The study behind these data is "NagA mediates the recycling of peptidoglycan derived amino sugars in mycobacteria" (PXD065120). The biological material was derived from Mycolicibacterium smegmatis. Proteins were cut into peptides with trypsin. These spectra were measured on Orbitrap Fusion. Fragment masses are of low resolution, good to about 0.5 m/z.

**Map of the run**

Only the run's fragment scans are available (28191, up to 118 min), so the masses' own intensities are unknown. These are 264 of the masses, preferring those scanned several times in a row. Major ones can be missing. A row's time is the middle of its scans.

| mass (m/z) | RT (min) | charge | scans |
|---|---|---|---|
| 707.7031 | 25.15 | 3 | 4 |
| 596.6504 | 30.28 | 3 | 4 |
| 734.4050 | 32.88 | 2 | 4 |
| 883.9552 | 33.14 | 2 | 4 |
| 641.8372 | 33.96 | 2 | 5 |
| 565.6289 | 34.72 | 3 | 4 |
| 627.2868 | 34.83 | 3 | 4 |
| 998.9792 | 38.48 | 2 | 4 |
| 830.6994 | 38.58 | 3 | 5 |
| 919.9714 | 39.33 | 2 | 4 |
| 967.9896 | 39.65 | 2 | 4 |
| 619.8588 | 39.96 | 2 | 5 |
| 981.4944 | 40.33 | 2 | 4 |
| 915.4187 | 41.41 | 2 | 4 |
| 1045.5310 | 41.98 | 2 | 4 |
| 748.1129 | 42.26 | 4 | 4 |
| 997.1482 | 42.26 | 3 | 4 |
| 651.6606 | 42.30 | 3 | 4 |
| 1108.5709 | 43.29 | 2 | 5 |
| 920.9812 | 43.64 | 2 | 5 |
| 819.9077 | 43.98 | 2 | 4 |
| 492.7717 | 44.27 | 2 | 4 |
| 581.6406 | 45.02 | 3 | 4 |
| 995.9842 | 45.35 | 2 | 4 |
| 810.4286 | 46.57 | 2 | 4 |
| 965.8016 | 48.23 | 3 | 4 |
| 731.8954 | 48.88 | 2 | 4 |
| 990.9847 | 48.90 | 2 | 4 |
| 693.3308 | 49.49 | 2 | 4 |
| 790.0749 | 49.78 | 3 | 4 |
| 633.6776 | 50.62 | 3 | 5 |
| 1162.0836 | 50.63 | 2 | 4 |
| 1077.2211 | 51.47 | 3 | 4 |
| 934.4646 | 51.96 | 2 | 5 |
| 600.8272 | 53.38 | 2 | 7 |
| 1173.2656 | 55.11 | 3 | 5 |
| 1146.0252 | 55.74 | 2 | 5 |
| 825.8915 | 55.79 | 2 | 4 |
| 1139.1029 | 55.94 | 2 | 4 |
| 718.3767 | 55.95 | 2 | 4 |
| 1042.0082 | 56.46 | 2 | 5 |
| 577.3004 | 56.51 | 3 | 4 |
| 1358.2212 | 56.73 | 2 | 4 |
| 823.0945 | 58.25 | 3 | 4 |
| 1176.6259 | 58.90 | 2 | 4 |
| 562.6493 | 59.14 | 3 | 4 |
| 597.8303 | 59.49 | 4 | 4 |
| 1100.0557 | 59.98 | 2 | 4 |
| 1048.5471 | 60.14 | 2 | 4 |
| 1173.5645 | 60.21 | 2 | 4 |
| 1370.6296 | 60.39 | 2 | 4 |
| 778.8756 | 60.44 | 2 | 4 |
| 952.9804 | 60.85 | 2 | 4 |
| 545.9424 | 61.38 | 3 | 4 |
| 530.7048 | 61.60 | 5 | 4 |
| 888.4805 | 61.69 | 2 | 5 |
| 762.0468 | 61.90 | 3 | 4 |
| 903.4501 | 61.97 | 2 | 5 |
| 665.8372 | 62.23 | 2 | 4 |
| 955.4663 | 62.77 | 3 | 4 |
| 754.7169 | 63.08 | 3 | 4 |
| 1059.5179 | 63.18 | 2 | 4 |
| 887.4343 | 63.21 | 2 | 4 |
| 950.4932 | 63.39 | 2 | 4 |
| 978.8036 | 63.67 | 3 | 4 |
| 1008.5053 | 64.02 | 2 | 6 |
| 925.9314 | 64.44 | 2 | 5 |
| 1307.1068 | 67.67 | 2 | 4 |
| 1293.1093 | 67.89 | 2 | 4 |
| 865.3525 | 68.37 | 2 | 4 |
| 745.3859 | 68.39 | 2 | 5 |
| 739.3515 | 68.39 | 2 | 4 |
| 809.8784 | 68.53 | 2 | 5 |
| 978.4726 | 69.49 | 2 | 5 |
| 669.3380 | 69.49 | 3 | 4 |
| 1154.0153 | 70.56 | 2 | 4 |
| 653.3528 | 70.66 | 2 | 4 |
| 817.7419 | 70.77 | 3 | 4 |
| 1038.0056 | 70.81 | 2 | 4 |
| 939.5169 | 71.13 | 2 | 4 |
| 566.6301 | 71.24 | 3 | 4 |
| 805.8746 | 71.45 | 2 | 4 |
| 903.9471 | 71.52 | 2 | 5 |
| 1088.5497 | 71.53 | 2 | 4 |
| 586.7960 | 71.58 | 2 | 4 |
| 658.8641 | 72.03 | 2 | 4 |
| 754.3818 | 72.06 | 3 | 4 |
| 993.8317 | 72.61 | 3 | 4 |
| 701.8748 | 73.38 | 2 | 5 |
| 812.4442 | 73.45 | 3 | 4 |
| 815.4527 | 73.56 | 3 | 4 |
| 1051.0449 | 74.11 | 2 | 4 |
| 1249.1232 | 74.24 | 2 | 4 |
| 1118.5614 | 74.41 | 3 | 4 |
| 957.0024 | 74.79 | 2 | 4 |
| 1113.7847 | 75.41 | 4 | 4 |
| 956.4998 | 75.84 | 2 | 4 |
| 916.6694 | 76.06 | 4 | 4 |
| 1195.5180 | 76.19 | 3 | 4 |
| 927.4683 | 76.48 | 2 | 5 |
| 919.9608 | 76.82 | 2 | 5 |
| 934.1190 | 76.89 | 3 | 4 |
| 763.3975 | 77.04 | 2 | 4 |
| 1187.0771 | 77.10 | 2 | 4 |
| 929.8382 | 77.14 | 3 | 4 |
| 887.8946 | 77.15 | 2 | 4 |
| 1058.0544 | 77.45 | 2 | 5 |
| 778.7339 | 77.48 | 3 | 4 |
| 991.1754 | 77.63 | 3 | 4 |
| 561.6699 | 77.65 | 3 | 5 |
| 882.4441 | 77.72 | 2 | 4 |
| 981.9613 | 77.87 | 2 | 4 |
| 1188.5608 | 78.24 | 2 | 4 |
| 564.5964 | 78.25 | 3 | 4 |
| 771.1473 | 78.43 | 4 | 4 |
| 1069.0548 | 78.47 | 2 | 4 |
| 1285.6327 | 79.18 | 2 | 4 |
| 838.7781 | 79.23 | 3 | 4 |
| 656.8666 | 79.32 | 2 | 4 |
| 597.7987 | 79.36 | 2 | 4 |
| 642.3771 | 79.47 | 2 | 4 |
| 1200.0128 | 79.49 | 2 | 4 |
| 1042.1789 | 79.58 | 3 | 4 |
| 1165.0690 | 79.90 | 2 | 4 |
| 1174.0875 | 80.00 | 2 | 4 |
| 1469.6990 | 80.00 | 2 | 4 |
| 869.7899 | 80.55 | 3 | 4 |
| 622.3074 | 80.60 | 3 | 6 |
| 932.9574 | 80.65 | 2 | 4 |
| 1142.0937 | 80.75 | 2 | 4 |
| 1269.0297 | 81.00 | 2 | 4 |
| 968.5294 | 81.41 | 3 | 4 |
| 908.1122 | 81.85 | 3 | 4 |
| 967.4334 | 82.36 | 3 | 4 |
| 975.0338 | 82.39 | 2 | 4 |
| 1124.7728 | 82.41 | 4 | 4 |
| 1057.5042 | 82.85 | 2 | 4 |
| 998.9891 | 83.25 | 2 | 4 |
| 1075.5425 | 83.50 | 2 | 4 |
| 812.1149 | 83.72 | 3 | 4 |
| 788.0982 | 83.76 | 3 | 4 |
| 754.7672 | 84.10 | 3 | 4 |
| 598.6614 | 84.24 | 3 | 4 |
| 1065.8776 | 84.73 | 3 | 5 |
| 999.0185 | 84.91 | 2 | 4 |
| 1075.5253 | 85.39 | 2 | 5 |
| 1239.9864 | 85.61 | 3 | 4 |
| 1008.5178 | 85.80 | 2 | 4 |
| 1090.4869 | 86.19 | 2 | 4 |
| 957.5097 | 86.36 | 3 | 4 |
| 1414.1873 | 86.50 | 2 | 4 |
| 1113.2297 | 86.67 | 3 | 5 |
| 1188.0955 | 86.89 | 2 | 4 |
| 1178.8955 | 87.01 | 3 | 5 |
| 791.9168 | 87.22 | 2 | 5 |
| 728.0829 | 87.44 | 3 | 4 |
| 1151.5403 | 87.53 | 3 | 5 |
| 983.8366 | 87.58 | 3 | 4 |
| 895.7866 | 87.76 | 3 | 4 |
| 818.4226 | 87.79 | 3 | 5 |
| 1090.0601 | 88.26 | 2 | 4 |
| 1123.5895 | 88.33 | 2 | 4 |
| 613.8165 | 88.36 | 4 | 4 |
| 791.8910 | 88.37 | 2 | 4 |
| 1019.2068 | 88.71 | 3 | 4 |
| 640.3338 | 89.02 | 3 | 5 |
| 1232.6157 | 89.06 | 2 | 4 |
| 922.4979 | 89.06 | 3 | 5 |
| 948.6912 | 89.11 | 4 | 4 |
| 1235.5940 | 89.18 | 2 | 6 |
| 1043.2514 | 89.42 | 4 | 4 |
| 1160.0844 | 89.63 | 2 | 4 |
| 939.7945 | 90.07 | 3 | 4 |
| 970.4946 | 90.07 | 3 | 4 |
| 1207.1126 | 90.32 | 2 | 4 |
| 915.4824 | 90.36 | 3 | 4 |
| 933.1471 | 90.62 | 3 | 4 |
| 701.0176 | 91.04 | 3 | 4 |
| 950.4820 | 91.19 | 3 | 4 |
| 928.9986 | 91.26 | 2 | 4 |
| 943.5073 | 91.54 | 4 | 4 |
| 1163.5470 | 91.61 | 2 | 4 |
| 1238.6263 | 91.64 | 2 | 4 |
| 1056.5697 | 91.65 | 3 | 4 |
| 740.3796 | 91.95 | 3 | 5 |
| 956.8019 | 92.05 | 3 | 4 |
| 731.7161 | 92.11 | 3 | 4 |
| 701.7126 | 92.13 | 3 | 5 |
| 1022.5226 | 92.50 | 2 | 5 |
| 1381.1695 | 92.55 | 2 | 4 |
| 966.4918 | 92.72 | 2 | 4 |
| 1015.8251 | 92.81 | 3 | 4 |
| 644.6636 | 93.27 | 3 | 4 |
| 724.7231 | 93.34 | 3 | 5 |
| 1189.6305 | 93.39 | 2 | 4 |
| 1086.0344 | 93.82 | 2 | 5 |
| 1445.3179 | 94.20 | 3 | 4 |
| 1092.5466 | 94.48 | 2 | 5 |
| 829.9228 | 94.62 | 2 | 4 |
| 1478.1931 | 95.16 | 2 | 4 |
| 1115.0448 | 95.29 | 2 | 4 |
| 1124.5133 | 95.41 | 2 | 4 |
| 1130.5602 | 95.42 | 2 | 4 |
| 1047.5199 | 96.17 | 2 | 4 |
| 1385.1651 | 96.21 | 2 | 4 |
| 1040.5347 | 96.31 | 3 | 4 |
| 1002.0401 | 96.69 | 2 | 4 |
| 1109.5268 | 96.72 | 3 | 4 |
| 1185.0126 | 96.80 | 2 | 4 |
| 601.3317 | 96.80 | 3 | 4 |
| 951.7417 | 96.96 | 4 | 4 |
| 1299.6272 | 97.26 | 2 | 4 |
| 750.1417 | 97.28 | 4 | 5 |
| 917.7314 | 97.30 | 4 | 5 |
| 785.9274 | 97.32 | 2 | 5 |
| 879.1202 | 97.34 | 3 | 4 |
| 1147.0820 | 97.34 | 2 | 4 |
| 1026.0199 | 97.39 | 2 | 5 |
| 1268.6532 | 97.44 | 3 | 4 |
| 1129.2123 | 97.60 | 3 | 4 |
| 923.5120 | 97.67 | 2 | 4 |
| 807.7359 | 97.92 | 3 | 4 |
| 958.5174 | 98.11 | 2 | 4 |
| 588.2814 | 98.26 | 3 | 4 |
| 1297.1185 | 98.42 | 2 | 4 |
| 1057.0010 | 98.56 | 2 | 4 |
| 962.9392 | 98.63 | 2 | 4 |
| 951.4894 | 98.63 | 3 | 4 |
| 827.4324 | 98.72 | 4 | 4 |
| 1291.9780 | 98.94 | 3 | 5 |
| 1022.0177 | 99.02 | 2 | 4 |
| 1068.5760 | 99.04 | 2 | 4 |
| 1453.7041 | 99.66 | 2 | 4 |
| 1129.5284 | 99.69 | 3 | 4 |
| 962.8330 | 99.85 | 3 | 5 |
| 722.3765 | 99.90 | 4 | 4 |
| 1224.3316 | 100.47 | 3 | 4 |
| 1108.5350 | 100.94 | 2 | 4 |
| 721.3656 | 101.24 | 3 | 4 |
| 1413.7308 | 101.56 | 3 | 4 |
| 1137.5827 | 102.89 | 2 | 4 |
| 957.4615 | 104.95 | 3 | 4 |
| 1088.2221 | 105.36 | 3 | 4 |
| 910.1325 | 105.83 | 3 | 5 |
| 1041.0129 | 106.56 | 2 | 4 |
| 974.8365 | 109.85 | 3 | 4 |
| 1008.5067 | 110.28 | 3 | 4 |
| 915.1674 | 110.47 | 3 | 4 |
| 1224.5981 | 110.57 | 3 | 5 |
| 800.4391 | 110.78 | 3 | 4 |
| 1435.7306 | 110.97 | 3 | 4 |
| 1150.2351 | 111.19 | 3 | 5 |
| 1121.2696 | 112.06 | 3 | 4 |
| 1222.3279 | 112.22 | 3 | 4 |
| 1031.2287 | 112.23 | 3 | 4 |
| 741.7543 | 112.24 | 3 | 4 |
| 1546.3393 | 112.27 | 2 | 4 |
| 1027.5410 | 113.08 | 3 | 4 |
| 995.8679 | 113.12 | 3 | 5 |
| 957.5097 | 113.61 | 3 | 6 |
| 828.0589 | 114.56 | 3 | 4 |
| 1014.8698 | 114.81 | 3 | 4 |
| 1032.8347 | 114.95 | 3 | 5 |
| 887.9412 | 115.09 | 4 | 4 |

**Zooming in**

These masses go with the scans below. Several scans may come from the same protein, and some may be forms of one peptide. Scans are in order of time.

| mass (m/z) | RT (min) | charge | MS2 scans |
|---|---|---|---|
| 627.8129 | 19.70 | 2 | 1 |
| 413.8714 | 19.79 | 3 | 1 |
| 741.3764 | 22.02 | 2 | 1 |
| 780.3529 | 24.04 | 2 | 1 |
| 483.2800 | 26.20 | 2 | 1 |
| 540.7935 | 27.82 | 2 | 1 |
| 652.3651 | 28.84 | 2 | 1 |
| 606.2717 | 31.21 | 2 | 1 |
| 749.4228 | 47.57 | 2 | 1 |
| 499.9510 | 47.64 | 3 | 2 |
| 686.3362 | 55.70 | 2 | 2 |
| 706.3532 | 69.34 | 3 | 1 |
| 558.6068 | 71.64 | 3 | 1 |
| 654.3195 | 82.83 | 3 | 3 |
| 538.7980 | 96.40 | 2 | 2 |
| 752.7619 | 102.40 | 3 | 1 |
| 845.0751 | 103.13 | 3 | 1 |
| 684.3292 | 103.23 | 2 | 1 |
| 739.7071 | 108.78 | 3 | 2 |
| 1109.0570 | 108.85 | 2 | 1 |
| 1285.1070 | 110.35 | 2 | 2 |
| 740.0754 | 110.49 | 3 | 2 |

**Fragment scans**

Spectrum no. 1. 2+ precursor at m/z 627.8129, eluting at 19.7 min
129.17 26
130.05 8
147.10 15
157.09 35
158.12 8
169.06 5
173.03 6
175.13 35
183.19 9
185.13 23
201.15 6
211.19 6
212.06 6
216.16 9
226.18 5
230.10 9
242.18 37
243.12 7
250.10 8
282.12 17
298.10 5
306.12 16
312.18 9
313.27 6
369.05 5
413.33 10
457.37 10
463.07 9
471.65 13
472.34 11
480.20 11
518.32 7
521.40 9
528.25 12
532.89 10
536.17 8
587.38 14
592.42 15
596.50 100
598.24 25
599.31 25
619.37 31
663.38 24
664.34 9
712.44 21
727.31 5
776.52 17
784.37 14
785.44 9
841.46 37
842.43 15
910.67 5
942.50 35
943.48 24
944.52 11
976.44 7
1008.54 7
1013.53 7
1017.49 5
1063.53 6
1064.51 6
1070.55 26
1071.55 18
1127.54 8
Best candidate: ALGATGGEGQTHR [99%]
Marked peaks:
a2 or y1-H2O 157.09
y1 175.13
b2 185.13
b3 242.18
y2 312.18
y3 413.33
y9++ 471.65
b7 528.25
y12++ 592.42
y5 598.24
y6 727.31
y7 784.37
y7 13C 785.44
y8 841.46
b10 842.43
y9 942.50
b11 943.48
b11 13C 944.52
y10 1013.53
b12-NH3 1063.53
y11 1070.55
y11 13C 1071.55

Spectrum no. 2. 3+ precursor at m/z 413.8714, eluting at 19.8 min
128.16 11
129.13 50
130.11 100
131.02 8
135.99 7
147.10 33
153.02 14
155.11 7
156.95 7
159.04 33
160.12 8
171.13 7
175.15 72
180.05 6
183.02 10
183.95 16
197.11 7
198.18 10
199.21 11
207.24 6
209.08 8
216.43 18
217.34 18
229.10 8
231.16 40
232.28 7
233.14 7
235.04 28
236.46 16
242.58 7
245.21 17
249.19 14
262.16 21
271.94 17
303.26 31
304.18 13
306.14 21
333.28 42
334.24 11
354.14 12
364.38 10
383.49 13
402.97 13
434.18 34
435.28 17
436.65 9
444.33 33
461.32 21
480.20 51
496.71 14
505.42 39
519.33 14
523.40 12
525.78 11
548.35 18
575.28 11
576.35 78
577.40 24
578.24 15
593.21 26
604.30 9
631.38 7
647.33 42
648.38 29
Best candidate: M(ox)TTAATATTAGAR [90%]
Marked peaks:
y1 175.15
b2 249.19
y3 303.26
b8++ 383.49
b9++ 434.18
b6-H2O 575.28
y6 576.35
y6 13C 577.40
b6 593.21
y7 647.33

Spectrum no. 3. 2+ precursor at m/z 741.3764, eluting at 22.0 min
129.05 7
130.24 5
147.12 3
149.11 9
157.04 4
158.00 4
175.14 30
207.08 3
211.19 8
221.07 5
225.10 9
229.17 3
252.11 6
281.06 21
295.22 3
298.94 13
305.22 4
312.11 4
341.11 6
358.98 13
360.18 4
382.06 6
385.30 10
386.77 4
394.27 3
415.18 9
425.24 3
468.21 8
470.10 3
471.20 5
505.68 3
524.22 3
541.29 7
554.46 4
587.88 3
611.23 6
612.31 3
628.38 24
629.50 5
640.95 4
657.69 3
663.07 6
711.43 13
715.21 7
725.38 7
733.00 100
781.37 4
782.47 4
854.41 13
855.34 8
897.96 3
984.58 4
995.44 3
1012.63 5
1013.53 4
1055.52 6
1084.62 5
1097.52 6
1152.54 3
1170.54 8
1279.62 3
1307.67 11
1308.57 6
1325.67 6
Best candidate: RVEQDELAAASHR [99%]
Marked peaks:
a1 129.05
y1-H2O 157.04
y1 175.14
y2-NH3 295.22
y2 312.11
b3 385.30
y5-NH3 524.22
y5 541.29
b5-NH3 611.23
b5 628.38
b5 13C 629.50
y7 725.38
y8 854.41
y8 13C 855.34
a9 984.58
b9-NH3 995.44
b9 1012.63
b9 13C 1013.53
a10 1055.52
y10 1097.52
b11-H2O 1152.54
b11 1170.54
a12 1279.62
b12 1307.67
y12 1325.67

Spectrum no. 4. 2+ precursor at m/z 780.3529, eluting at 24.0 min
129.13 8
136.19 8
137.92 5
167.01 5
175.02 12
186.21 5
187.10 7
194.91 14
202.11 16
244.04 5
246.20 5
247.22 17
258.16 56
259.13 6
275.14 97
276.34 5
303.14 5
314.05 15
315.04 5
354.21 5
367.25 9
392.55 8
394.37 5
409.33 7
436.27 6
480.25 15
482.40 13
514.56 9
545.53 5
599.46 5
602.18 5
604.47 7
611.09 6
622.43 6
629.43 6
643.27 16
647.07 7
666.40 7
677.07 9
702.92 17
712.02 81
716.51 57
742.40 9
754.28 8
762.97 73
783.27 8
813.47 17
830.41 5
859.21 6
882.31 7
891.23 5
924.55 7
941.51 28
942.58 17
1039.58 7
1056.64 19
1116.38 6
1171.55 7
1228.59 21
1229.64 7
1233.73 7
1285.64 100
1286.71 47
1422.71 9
Best candidate: HHGGDDQAVYAYAR [99%]
Marked peaks:
immonium Y 136.19
y1 175.02
y2 246.20
a2 247.22
b2 275.14
b3-H2O 314.05
y3 409.33
y4 480.25
b6-NH3 602.18
y5 or y12++ 643.27
y13-H2O++ 702.92
y13++ 712.02
y6 742.40
y7 813.47
y8-NH3 924.55
y8 941.51
y8 13C 942.58
y9-NH3 1039.58
y9 1056.64
y10 1171.55
y11 1228.59
y11 13C 1229.64
y12 1285.64
y12 13C 1286.71
y13 1422.71

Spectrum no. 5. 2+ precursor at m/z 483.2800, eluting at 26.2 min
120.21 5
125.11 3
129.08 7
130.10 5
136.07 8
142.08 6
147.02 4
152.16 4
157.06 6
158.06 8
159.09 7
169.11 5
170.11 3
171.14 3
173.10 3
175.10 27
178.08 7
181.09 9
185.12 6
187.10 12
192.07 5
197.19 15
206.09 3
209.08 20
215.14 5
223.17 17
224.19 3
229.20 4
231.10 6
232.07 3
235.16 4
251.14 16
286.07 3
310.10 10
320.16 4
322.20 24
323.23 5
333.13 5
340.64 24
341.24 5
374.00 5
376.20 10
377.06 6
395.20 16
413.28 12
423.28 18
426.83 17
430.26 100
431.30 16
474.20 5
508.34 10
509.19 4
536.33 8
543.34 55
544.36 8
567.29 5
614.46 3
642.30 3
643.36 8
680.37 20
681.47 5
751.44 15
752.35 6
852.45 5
Best candidate: LTAHLPSAR [99%]
Marked peaks:
y1-NH3 158.06
y1 175.10
a2 187.10
b2-H2O 197.19
b2 215.14
y2-NH3 229.20
y3 333.13
y6++ 340.64
y7++ 376.20
y4-NH3 413.28
b4 423.28
y8++ 426.83
y4 430.26
y4 13C 431.30
a5 508.34
b5 536.33
y5 543.34
y5 13C 544.36
y6 680.37
y6 13C 681.47
y7 751.44
y7 13C 752.35
y8 852.45

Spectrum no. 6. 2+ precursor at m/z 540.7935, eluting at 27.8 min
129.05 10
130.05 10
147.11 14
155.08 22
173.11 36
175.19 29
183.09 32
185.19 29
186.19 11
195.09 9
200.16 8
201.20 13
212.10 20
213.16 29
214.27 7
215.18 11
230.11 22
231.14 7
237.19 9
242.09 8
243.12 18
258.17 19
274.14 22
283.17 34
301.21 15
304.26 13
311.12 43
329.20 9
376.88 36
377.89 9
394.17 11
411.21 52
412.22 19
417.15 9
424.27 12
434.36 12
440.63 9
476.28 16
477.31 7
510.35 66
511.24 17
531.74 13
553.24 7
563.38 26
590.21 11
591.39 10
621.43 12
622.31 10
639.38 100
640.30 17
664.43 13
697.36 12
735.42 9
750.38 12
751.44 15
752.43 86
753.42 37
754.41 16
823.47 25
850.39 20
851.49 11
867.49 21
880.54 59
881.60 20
Best candidate: EAGALEVHVR [99%]
Marked peaks:
a2 173.11
y1 175.19
b2-H2O 183.09
b2 201.20
a3 230.11
b3 258.17
y2 274.14
a4 301.21
b4-H2O 311.12
b4 329.20
y6++ 376.88
y3 411.21
y3 13C 412.22
b5-H2O 424.27
y9++ 476.28
y4 510.35
y4 13C 511.24
prec-H2O++ 531.74
b6-H2O 553.24
y5 639.38
y5 13C 640.30
y6-NH3 735.42
y6 752.43
y6 13C 753.42
y7 823.47
y8 880.54
y8 13C 881.60

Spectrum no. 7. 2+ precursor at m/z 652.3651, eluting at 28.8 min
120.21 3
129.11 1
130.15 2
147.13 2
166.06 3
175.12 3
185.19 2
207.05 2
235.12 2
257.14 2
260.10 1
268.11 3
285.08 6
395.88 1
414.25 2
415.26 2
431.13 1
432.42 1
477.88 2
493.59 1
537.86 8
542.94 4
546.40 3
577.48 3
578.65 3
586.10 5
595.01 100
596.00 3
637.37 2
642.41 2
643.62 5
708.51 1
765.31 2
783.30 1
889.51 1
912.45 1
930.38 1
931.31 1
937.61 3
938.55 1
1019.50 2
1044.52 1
Best candidate: DPHGVRPLSLGR [99%]
Marked peaks:
y1 175.12
y4-H2O 414.25
y10++ 546.40
y11++ 595.01
y9-NH3 937.61
y9-NH3 13C 938.55

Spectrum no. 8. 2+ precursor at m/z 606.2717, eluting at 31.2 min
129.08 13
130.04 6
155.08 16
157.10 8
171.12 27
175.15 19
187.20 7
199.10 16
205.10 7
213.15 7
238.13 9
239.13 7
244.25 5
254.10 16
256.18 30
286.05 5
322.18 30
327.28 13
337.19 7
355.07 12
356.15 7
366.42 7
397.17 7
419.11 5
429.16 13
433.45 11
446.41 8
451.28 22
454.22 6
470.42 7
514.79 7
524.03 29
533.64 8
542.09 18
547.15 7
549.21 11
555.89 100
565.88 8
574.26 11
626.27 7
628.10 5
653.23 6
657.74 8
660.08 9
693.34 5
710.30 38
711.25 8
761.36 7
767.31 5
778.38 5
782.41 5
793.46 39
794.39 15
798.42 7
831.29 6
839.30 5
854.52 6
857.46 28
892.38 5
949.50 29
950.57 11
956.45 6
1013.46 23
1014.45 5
Best candidate: TPGVM(ox)GSDEFR [99%]
Marked peaks:
y1-H2O 157.10
a2 171.12
y1 175.15
b2 199.10
b3-H2O 238.13
b3 256.18
y2 322.18
y5++ or a4 327.28
b4-H2O 337.19
b4 355.07
y7++ 429.16
y3 451.28
y4-NH3 549.21
y10++ 555.89
y5 653.23
y6-NH3 693.34
y6 710.30
y6 13C 711.25
b8 761.36
y7-H2O 839.30
y7 857.46
y8 956.45
y9 1013.46
y9 13C 1014.45

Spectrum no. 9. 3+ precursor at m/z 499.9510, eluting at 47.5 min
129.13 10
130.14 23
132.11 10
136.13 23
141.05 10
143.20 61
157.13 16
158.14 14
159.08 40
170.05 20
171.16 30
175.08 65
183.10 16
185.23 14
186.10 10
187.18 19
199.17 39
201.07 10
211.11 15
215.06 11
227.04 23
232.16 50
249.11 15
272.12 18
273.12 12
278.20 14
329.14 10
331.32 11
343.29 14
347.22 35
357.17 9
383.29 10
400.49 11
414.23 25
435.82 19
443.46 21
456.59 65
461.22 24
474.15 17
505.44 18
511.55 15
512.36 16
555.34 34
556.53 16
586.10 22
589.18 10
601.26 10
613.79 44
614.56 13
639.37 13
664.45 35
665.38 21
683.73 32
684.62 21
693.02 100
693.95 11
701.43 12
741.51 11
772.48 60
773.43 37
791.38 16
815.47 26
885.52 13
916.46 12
Best candidate: IGTGGLELEVTRPR [99%]
Marked peaks:
a2 143.20
y1-H2O 157.13
b2 171.16
y1 175.08
y2 or b3 272.12
b4 329.14
y7++ or b9++ 435.82
y12+++ 443.46
y11++ or b12++ 613.79
y12++ 664.45
y13++ 693.02
b8 741.51

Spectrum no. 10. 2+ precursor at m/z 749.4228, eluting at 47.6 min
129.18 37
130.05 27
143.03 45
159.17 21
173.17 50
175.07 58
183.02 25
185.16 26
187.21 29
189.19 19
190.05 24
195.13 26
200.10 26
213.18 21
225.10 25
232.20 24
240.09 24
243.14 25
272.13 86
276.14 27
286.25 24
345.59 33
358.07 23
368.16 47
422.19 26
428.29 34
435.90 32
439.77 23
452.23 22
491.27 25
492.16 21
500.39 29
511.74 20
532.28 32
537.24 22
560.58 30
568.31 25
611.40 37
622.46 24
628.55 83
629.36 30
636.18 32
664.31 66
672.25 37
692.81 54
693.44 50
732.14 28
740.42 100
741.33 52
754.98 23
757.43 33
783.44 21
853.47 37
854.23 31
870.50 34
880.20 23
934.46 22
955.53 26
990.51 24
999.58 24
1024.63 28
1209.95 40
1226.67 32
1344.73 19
The same neutral mass as scan 9, at another charge and at about the same time. The peaks in common include scan 9's y1, y12++ and y13++.
Best candidate: IGTGGLELEVTRPR [99%]
Marked peaks:
a2 143.03
y1 175.07
y2 or b3 272.13
b5-H2O 368.16
y3 428.29
y7++ 435.90
y8-H2O++ 491.27
y8++ 500.39
y5-NH3 611.40
y12++ 664.31
y13++ 692.81
prec-H2O++ 740.42
y6 757.43
y7 870.50
y8 999.58
y11 1226.67

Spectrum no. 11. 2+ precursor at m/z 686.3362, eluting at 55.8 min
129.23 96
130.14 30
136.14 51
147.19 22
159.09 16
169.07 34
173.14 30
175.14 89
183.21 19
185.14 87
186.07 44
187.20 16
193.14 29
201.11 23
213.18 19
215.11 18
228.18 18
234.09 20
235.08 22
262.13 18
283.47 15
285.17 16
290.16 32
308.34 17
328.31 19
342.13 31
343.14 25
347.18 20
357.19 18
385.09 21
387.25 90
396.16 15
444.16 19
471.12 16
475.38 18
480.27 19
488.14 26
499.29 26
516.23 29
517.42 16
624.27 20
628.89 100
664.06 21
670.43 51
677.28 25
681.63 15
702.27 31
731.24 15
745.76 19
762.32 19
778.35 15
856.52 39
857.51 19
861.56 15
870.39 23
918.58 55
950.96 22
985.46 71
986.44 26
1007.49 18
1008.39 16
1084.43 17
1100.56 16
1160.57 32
Best candidate: DRDEWPADVIR [99%]
Marked peaks:
immonium W 159.09
y1 175.14
y3 387.25
a4 488.14
b4-NH3 499.29
b4 516.23
y10++ 628.89
y6 670.43
prec-H2O++ 677.28
b5 702.27
y7 856.52
y7 13C 857.51
b7 870.39
y8 or b8 985.46
b9 1084.43
y9 1100.56

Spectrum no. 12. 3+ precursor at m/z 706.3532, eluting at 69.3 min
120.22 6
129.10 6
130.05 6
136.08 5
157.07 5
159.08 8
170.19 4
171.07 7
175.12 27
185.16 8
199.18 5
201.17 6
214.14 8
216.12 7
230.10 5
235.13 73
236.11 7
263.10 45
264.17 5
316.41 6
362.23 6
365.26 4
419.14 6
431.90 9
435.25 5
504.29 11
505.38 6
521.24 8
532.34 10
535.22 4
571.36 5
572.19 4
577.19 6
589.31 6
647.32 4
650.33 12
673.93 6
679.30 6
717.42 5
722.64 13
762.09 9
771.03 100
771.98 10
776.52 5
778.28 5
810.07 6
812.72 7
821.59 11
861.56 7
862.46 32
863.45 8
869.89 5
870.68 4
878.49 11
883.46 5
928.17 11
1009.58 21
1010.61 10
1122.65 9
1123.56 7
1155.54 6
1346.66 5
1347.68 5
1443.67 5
Best candidate: DFVNTPPSHLFPDEFAKR [99%]
Marked peaks:
immonium F 120.22
y1-H2O 157.07
y1 175.12
a2 235.13
b2 263.10
b3 362.23
y7++ 431.90
y4-NH3 504.29
y4 521.24
b5 577.19
y5 650.33
y11++ 673.93
y12++ 722.64
y13-H2O++ 762.09
y13++ 771.03
y14++ 821.59
y7 862.46
y15++ 878.49
y16++ 928.17
y8 1009.58
y8 13C 1010.61
y9 1122.65
y9 13C 1123.56
y11 1346.66
y11 13C 1347.68
y12 1443.67

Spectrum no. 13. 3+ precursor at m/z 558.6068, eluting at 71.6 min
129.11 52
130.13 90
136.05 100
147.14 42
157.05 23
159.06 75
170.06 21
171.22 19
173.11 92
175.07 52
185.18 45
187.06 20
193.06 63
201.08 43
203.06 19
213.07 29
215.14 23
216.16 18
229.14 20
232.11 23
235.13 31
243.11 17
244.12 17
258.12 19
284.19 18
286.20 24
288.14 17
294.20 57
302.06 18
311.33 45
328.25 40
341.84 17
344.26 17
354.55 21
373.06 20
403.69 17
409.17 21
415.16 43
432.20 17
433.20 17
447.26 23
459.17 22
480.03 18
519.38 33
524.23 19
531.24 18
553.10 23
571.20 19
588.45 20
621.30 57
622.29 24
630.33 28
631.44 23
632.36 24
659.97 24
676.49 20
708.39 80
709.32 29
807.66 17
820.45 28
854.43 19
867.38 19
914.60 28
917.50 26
Best candidate: FKEFLDSVSPDDFK [99%]
Marked peaks:
y1-H2O 129.11
y1 147.14
b2-H2O 258.12
y2 294.20
y5++ 311.33
y3 409.17
y4 524.23
y5 621.30
y5 13C 622.29
y6 708.39
y6 13C 709.32
b7 867.38

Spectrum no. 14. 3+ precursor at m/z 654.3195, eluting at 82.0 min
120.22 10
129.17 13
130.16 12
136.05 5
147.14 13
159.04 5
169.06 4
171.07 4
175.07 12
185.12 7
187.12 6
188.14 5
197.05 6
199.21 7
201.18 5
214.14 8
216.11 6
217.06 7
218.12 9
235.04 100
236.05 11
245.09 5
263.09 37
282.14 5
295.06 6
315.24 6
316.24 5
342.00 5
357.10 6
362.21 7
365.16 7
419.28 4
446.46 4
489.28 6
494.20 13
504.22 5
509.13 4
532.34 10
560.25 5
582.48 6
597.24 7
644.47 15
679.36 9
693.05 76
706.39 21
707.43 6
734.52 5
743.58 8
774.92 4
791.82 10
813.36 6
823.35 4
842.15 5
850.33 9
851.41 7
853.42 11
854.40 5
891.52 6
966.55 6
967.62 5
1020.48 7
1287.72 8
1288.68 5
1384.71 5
Relative to scan 12, the neutral mass is about 156.10 Da lighter. Recurring here: that scan's b2 and b3. Shifted by that mass: that scan's y4 to 365.16 (y3 here), y5 to 494.20 (y4 here), y7 to 706.39 (y6 here), y8 to 853.42 (y7 here), y9 to 966.55 (y8 here).
Best candidate: DFVNTPPSHLFPDEFAK [99%]
Marked peaks:
immonium F 120.22
y1-H2O 129.17
y1 147.14
y2-NH3 201.18
y2 218.12
a2 235.04
b2-H2O 245.09
b2 263.09
b3 362.21
y3 365.16
y4 494.20
b5-NH3 560.25
y11++ 644.47
y12++ 693.05
y6 706.39
y6 13C 707.43
y13++ 743.58
y14-NH3++ or y14-H2O++ 791.82
y15++ 850.33
y7 853.42
y7 13C 854.40
y8 966.55
y8 13C 967.62
y11 1287.72
y11 13C 1288.68
y12 1384.71

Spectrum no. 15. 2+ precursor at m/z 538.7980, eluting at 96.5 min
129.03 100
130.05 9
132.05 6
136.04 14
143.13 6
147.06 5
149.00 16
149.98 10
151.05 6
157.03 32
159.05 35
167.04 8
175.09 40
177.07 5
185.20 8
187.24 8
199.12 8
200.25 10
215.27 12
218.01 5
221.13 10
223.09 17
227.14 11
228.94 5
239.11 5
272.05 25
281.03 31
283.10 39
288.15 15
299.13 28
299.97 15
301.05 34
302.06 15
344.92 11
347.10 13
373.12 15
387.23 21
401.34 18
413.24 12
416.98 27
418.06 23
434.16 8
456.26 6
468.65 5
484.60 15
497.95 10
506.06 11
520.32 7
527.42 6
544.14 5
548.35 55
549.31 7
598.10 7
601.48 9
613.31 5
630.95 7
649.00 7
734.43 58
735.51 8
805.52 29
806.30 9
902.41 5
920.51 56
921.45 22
Best candidate: GVDAWFLIR [99%]
Marked peaks:
a2 129.03
b2 157.03
immonium W 159.05
y1 175.09
b3 272.05
y2 288.15
y3 401.34
y4 548.35
y4 13C 549.31
y5 734.43
y5 13C 735.51
y6 805.52
y7 920.51
y7 13C 921.45

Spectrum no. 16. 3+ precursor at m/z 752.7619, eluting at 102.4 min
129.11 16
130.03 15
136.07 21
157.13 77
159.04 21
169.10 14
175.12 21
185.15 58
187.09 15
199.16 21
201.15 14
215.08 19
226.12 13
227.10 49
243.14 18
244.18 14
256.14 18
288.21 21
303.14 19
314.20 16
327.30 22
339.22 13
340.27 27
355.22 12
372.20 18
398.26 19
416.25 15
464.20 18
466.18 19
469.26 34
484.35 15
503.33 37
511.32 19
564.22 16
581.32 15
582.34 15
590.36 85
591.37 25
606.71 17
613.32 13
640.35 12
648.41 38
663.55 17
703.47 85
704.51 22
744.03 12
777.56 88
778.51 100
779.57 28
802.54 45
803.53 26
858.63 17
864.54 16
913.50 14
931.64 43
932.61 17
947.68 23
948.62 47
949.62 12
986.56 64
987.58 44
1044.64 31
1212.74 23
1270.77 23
Best candidate: ALAAALHPLQPEIEVISSLAGR [99%]
Marked peaks:
a2 or y1-H2O 157.13
y1 175.12
b2 185.15
b3 256.14
y3 303.14
b4 327.30
b5 398.26
y4 416.25
y5 503.33
b6 511.32
y6 590.36
y6 13C 591.37
b7 648.41
b13++ 663.55
y7 703.47
y7 13C 704.51
b15++ 777.56
y8 802.54
y8 13C 803.53
b9 858.63
y16-H2O++ 864.54
y9 931.64
y9 13C 932.61
b10 986.56
b10 13C 987.58
y10 1044.64
b12 1212.74
y12 1270.77

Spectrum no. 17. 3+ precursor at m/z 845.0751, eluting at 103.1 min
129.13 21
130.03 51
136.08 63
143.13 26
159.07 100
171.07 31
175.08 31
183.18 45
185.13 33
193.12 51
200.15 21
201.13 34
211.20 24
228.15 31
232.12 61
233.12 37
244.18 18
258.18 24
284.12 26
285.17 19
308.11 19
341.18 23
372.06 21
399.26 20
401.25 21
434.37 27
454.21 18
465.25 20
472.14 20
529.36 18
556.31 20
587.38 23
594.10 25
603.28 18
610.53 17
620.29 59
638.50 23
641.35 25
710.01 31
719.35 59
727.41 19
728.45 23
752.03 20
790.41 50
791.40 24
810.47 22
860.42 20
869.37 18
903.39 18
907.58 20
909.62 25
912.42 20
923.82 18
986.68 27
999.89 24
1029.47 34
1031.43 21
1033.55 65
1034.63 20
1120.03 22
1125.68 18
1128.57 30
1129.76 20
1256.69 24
Best candidate: GVFSDSHGELLTSGLGWAVWSDGR [90%]
Marked peaks:
a2 129.13
immonium W 159.07
y1 175.08
y2 232.12
y5-NH3 603.28
y5 620.29
y6 719.35
y7 790.41
y7 13C 791.40
b10 1029.47
y9 1033.55
y9 13C 1034.63
y10-H2O 1128.57
y10-H2O 13C 1129.76

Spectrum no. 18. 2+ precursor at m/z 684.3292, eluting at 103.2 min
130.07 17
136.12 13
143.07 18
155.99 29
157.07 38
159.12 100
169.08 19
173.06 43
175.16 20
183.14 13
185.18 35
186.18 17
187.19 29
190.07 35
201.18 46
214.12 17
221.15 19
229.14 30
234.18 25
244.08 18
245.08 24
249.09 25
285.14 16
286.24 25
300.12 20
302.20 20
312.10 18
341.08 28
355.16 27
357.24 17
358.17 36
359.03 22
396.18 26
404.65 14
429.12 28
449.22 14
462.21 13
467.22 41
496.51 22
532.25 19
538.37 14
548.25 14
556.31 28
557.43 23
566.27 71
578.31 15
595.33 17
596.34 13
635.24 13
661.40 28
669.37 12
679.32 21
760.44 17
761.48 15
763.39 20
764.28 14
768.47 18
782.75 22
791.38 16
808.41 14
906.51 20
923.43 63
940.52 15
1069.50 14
Best candidate: TM(ox)FAVLEDIAANG [99%]
Marked peaks:
y2-NH3 173.06
y2 190.07
a2 221.15
y3-NH3 244.08
b2 249.09
b3 396.18
b4-H2O 449.22
b4 467.22
a5 538.37
b5-H2O 548.25
b5 566.27
b6-H2O 661.40
b6 679.32
b7 808.41
b8 923.43

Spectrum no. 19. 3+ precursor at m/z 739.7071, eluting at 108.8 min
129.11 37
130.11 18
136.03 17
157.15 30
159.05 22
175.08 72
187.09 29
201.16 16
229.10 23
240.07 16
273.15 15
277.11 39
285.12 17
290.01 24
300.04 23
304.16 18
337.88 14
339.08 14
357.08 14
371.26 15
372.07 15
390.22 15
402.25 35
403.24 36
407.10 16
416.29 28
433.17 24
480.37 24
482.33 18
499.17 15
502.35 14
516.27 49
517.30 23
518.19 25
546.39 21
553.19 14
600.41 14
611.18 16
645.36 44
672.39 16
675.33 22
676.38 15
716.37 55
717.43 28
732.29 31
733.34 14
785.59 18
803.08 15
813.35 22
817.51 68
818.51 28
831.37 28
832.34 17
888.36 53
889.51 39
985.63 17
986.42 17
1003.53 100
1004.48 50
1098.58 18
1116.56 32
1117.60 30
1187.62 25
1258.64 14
Best candidate: GVM(ox)ELEGVQAALDATAELLDR [99%]
Marked peaks:
a2 129.11
b2 or y1-H2O 157.15
y1 175.08
y2 290.01
b3 304.16
y3 403.24
b4 433.17
b9++ 480.37
y9++ 502.35
y4 516.27
b5 546.39
y5 645.36
b6 675.33
y6 716.37
y6 13C 717.43
b7 732.29
b7 13C 733.34
b8-H2O 813.35
y7 817.51
y7 13C 818.51
b8 831.37
b8 13C 832.34
y8 888.36
y8 13C 889.51
y9 1003.53
y9 13C 1004.48
y10-H2O 1098.58
y10 1116.56
y11 1187.62
y12 1258.64

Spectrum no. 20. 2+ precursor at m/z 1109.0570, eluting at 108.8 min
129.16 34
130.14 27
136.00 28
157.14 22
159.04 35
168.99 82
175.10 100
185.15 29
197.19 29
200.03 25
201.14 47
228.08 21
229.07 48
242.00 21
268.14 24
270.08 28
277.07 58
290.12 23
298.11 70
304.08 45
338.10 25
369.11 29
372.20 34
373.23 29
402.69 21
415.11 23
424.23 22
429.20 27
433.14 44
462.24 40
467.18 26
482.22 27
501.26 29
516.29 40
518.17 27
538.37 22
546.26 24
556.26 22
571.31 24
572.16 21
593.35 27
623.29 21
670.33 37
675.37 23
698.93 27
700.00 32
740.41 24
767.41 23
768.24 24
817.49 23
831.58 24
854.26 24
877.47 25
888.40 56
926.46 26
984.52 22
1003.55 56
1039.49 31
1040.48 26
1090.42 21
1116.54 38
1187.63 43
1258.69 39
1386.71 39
The same neutral mass as scan 19, in a different charge state and at about the same time. The peaks in common include that scan's y2, y4, y7, y8, y9, y10, y11 and y12.
Best candidate: GVM(ox)ELEGVQAALDATAELLDR [99%]
Marked peaks:
a2 129.16
b2 157.14
y1 175.10
y2 290.12
b3 304.08
b4-H2O 415.11
b4 433.14
y4 516.29
a5 518.17
b5 546.26
b6 675.37
y7 817.49
y8 888.40
y9 1003.55
y10 1116.54
y11 1187.63
y12 1258.69
y13 1386.71

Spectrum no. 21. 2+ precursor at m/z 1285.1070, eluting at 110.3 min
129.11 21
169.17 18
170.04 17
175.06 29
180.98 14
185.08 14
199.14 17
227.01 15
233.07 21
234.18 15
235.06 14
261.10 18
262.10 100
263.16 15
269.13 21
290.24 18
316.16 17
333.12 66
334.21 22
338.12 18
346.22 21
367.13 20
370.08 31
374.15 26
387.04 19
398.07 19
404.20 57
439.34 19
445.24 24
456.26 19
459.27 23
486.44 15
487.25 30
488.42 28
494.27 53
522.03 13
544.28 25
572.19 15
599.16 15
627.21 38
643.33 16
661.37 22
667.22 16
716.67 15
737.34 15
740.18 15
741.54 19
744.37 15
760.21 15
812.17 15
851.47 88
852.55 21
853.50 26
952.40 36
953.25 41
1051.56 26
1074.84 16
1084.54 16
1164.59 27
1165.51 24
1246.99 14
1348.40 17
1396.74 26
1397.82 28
Best candidate: NM(ox)AAAYDAGFFDDLVTPFLGVYR [90%]
Marked peaks:
y1 175.06
b2 262.10
b3-NH3 316.16
b3 333.12
y2 338.12
b4-NH3 387.04
b4 404.20
y4 494.27
y7 851.47
y7 13C 852.55
y8 952.40
y9 1051.56
y10 1164.59
y10 13C 1165.51

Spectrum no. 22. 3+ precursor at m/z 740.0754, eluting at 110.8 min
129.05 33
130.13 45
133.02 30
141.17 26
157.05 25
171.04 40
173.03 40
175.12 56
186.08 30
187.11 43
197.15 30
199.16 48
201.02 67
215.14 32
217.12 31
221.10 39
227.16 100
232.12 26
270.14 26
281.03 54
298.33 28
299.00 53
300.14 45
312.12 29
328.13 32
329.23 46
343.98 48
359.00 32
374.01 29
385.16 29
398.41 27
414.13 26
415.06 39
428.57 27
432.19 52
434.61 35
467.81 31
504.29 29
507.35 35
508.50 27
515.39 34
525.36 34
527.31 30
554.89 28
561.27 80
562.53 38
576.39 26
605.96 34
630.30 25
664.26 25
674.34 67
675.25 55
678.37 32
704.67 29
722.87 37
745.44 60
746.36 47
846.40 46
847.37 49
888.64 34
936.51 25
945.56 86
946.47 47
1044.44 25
Best candidate: LLTPAPFFDATVVTAIESGLR [99%]
Marked peaks:
y1-H2O 157.05
y1 175.12
a2 199.16
b2 227.16
y2-H2O 270.14
b3 328.13
y4-H2O 414.13
y4 432.19
y5 561.27
y6 674.34
y7 745.44
y8 846.40
y9 945.56
y9 13C 946.47

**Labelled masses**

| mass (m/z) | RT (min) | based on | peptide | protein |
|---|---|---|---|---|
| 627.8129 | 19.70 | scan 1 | ALGATGGEGQTHR | pepA |
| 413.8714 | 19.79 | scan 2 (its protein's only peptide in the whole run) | M(ox)TTAATATTAGAR | DUF1989 domain-containing protein (A0QUF1) (rests on one peptide) |
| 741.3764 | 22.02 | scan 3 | RVEQDELAAASHR | 3-ketoacyl-CoA thiolase (A0QPE8) |
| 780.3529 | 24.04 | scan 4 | HHGGDDQAVYAYAR | Mosc domain protein (A0QXZ9) |
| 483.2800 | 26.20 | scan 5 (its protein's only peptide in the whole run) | LTAHLPSAR | nucS (rests on one peptide) |
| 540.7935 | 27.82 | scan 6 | EAGALEVHVR | purF |
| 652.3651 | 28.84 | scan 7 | DPHGVRPLSLGR | purF |
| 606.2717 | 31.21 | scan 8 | TPGVM(ox)GSDEFR | pepA |
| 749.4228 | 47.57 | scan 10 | IGTGGLELEVTRPR | Mosc domain protein (A0QXZ9) |
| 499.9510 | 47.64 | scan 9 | IGTGGLELEVTRPR | Mosc domain protein (A0QXZ9) |
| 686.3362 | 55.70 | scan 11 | DRDEWPADVIR | pepA |
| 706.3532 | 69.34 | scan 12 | DFVNTPPSHLFPDEFAKR | pepA |
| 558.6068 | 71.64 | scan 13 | FKEFLDSVSPDDFK | BFN domain-containing protein (A0QYG0) |
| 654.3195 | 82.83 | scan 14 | DFVNTPPSHLFPDEFAK | pepA |
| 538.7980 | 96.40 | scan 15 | GVDAWFLIR | cobK |
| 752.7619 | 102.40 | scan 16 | ALAAALHPLQPEIEVISSLAGR | cobK |
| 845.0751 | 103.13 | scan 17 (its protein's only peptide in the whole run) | GVFSDSHGELLTSGLGWAVWSDGR | topoM (rests on one peptide) |
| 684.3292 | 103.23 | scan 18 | TM(ox)FAVLEDIAANG | pepA |
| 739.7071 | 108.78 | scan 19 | GVM(ox)ELEGVQAALDATAELLDR | Isochorismatase hydrolase (A0R239) |
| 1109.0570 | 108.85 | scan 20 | GVM(ox)ELEGVQAALDATAELLDR | Isochorismatase hydrolase (A0R239) |
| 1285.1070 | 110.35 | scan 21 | NM(ox)AAAYDAGFFDDLVTPFLGVYR | 3-ketoacyl-CoA thiolase (A0QPE8) |
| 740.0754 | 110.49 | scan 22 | LLTPAPFFDATVVTAIESGLR | pepA |

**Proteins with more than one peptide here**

- Scans 1, 8, 11, 12, 14, 18 and 22: 7 peptides of Probable cytosol aminopeptidase (pepA, A0R069). These scans cover residues 52-85, 104-114, 205-222, 405-415 and 507-519 of its 519 residues.
- Scans 3 and 21: 2 peptides of 3-ketoacyl-CoA thiolase (MSMEG_0373, A0QPE8). These scans cover residues 192-227 of its 432 residues.
- Scans 4, 9 and 10: 2 peptides of Mosc domain protein (MSMEG_3483, A0QXZ9). These scans cover residues 60-73 and 114-127 of its 221 residues.
- Scans 6 and 7: 2 peptides of Amidophosphoribosyltransferase (purF, I7GEV3). These scans cover residues 196-207 and 385-394 of its 511 residues.
- Scans 15 and 16: 2 peptides of Precorrin-6x reductase (cobK, A0QZ29). These scans cover residues 20-41 and 149-157 of its 251 residues.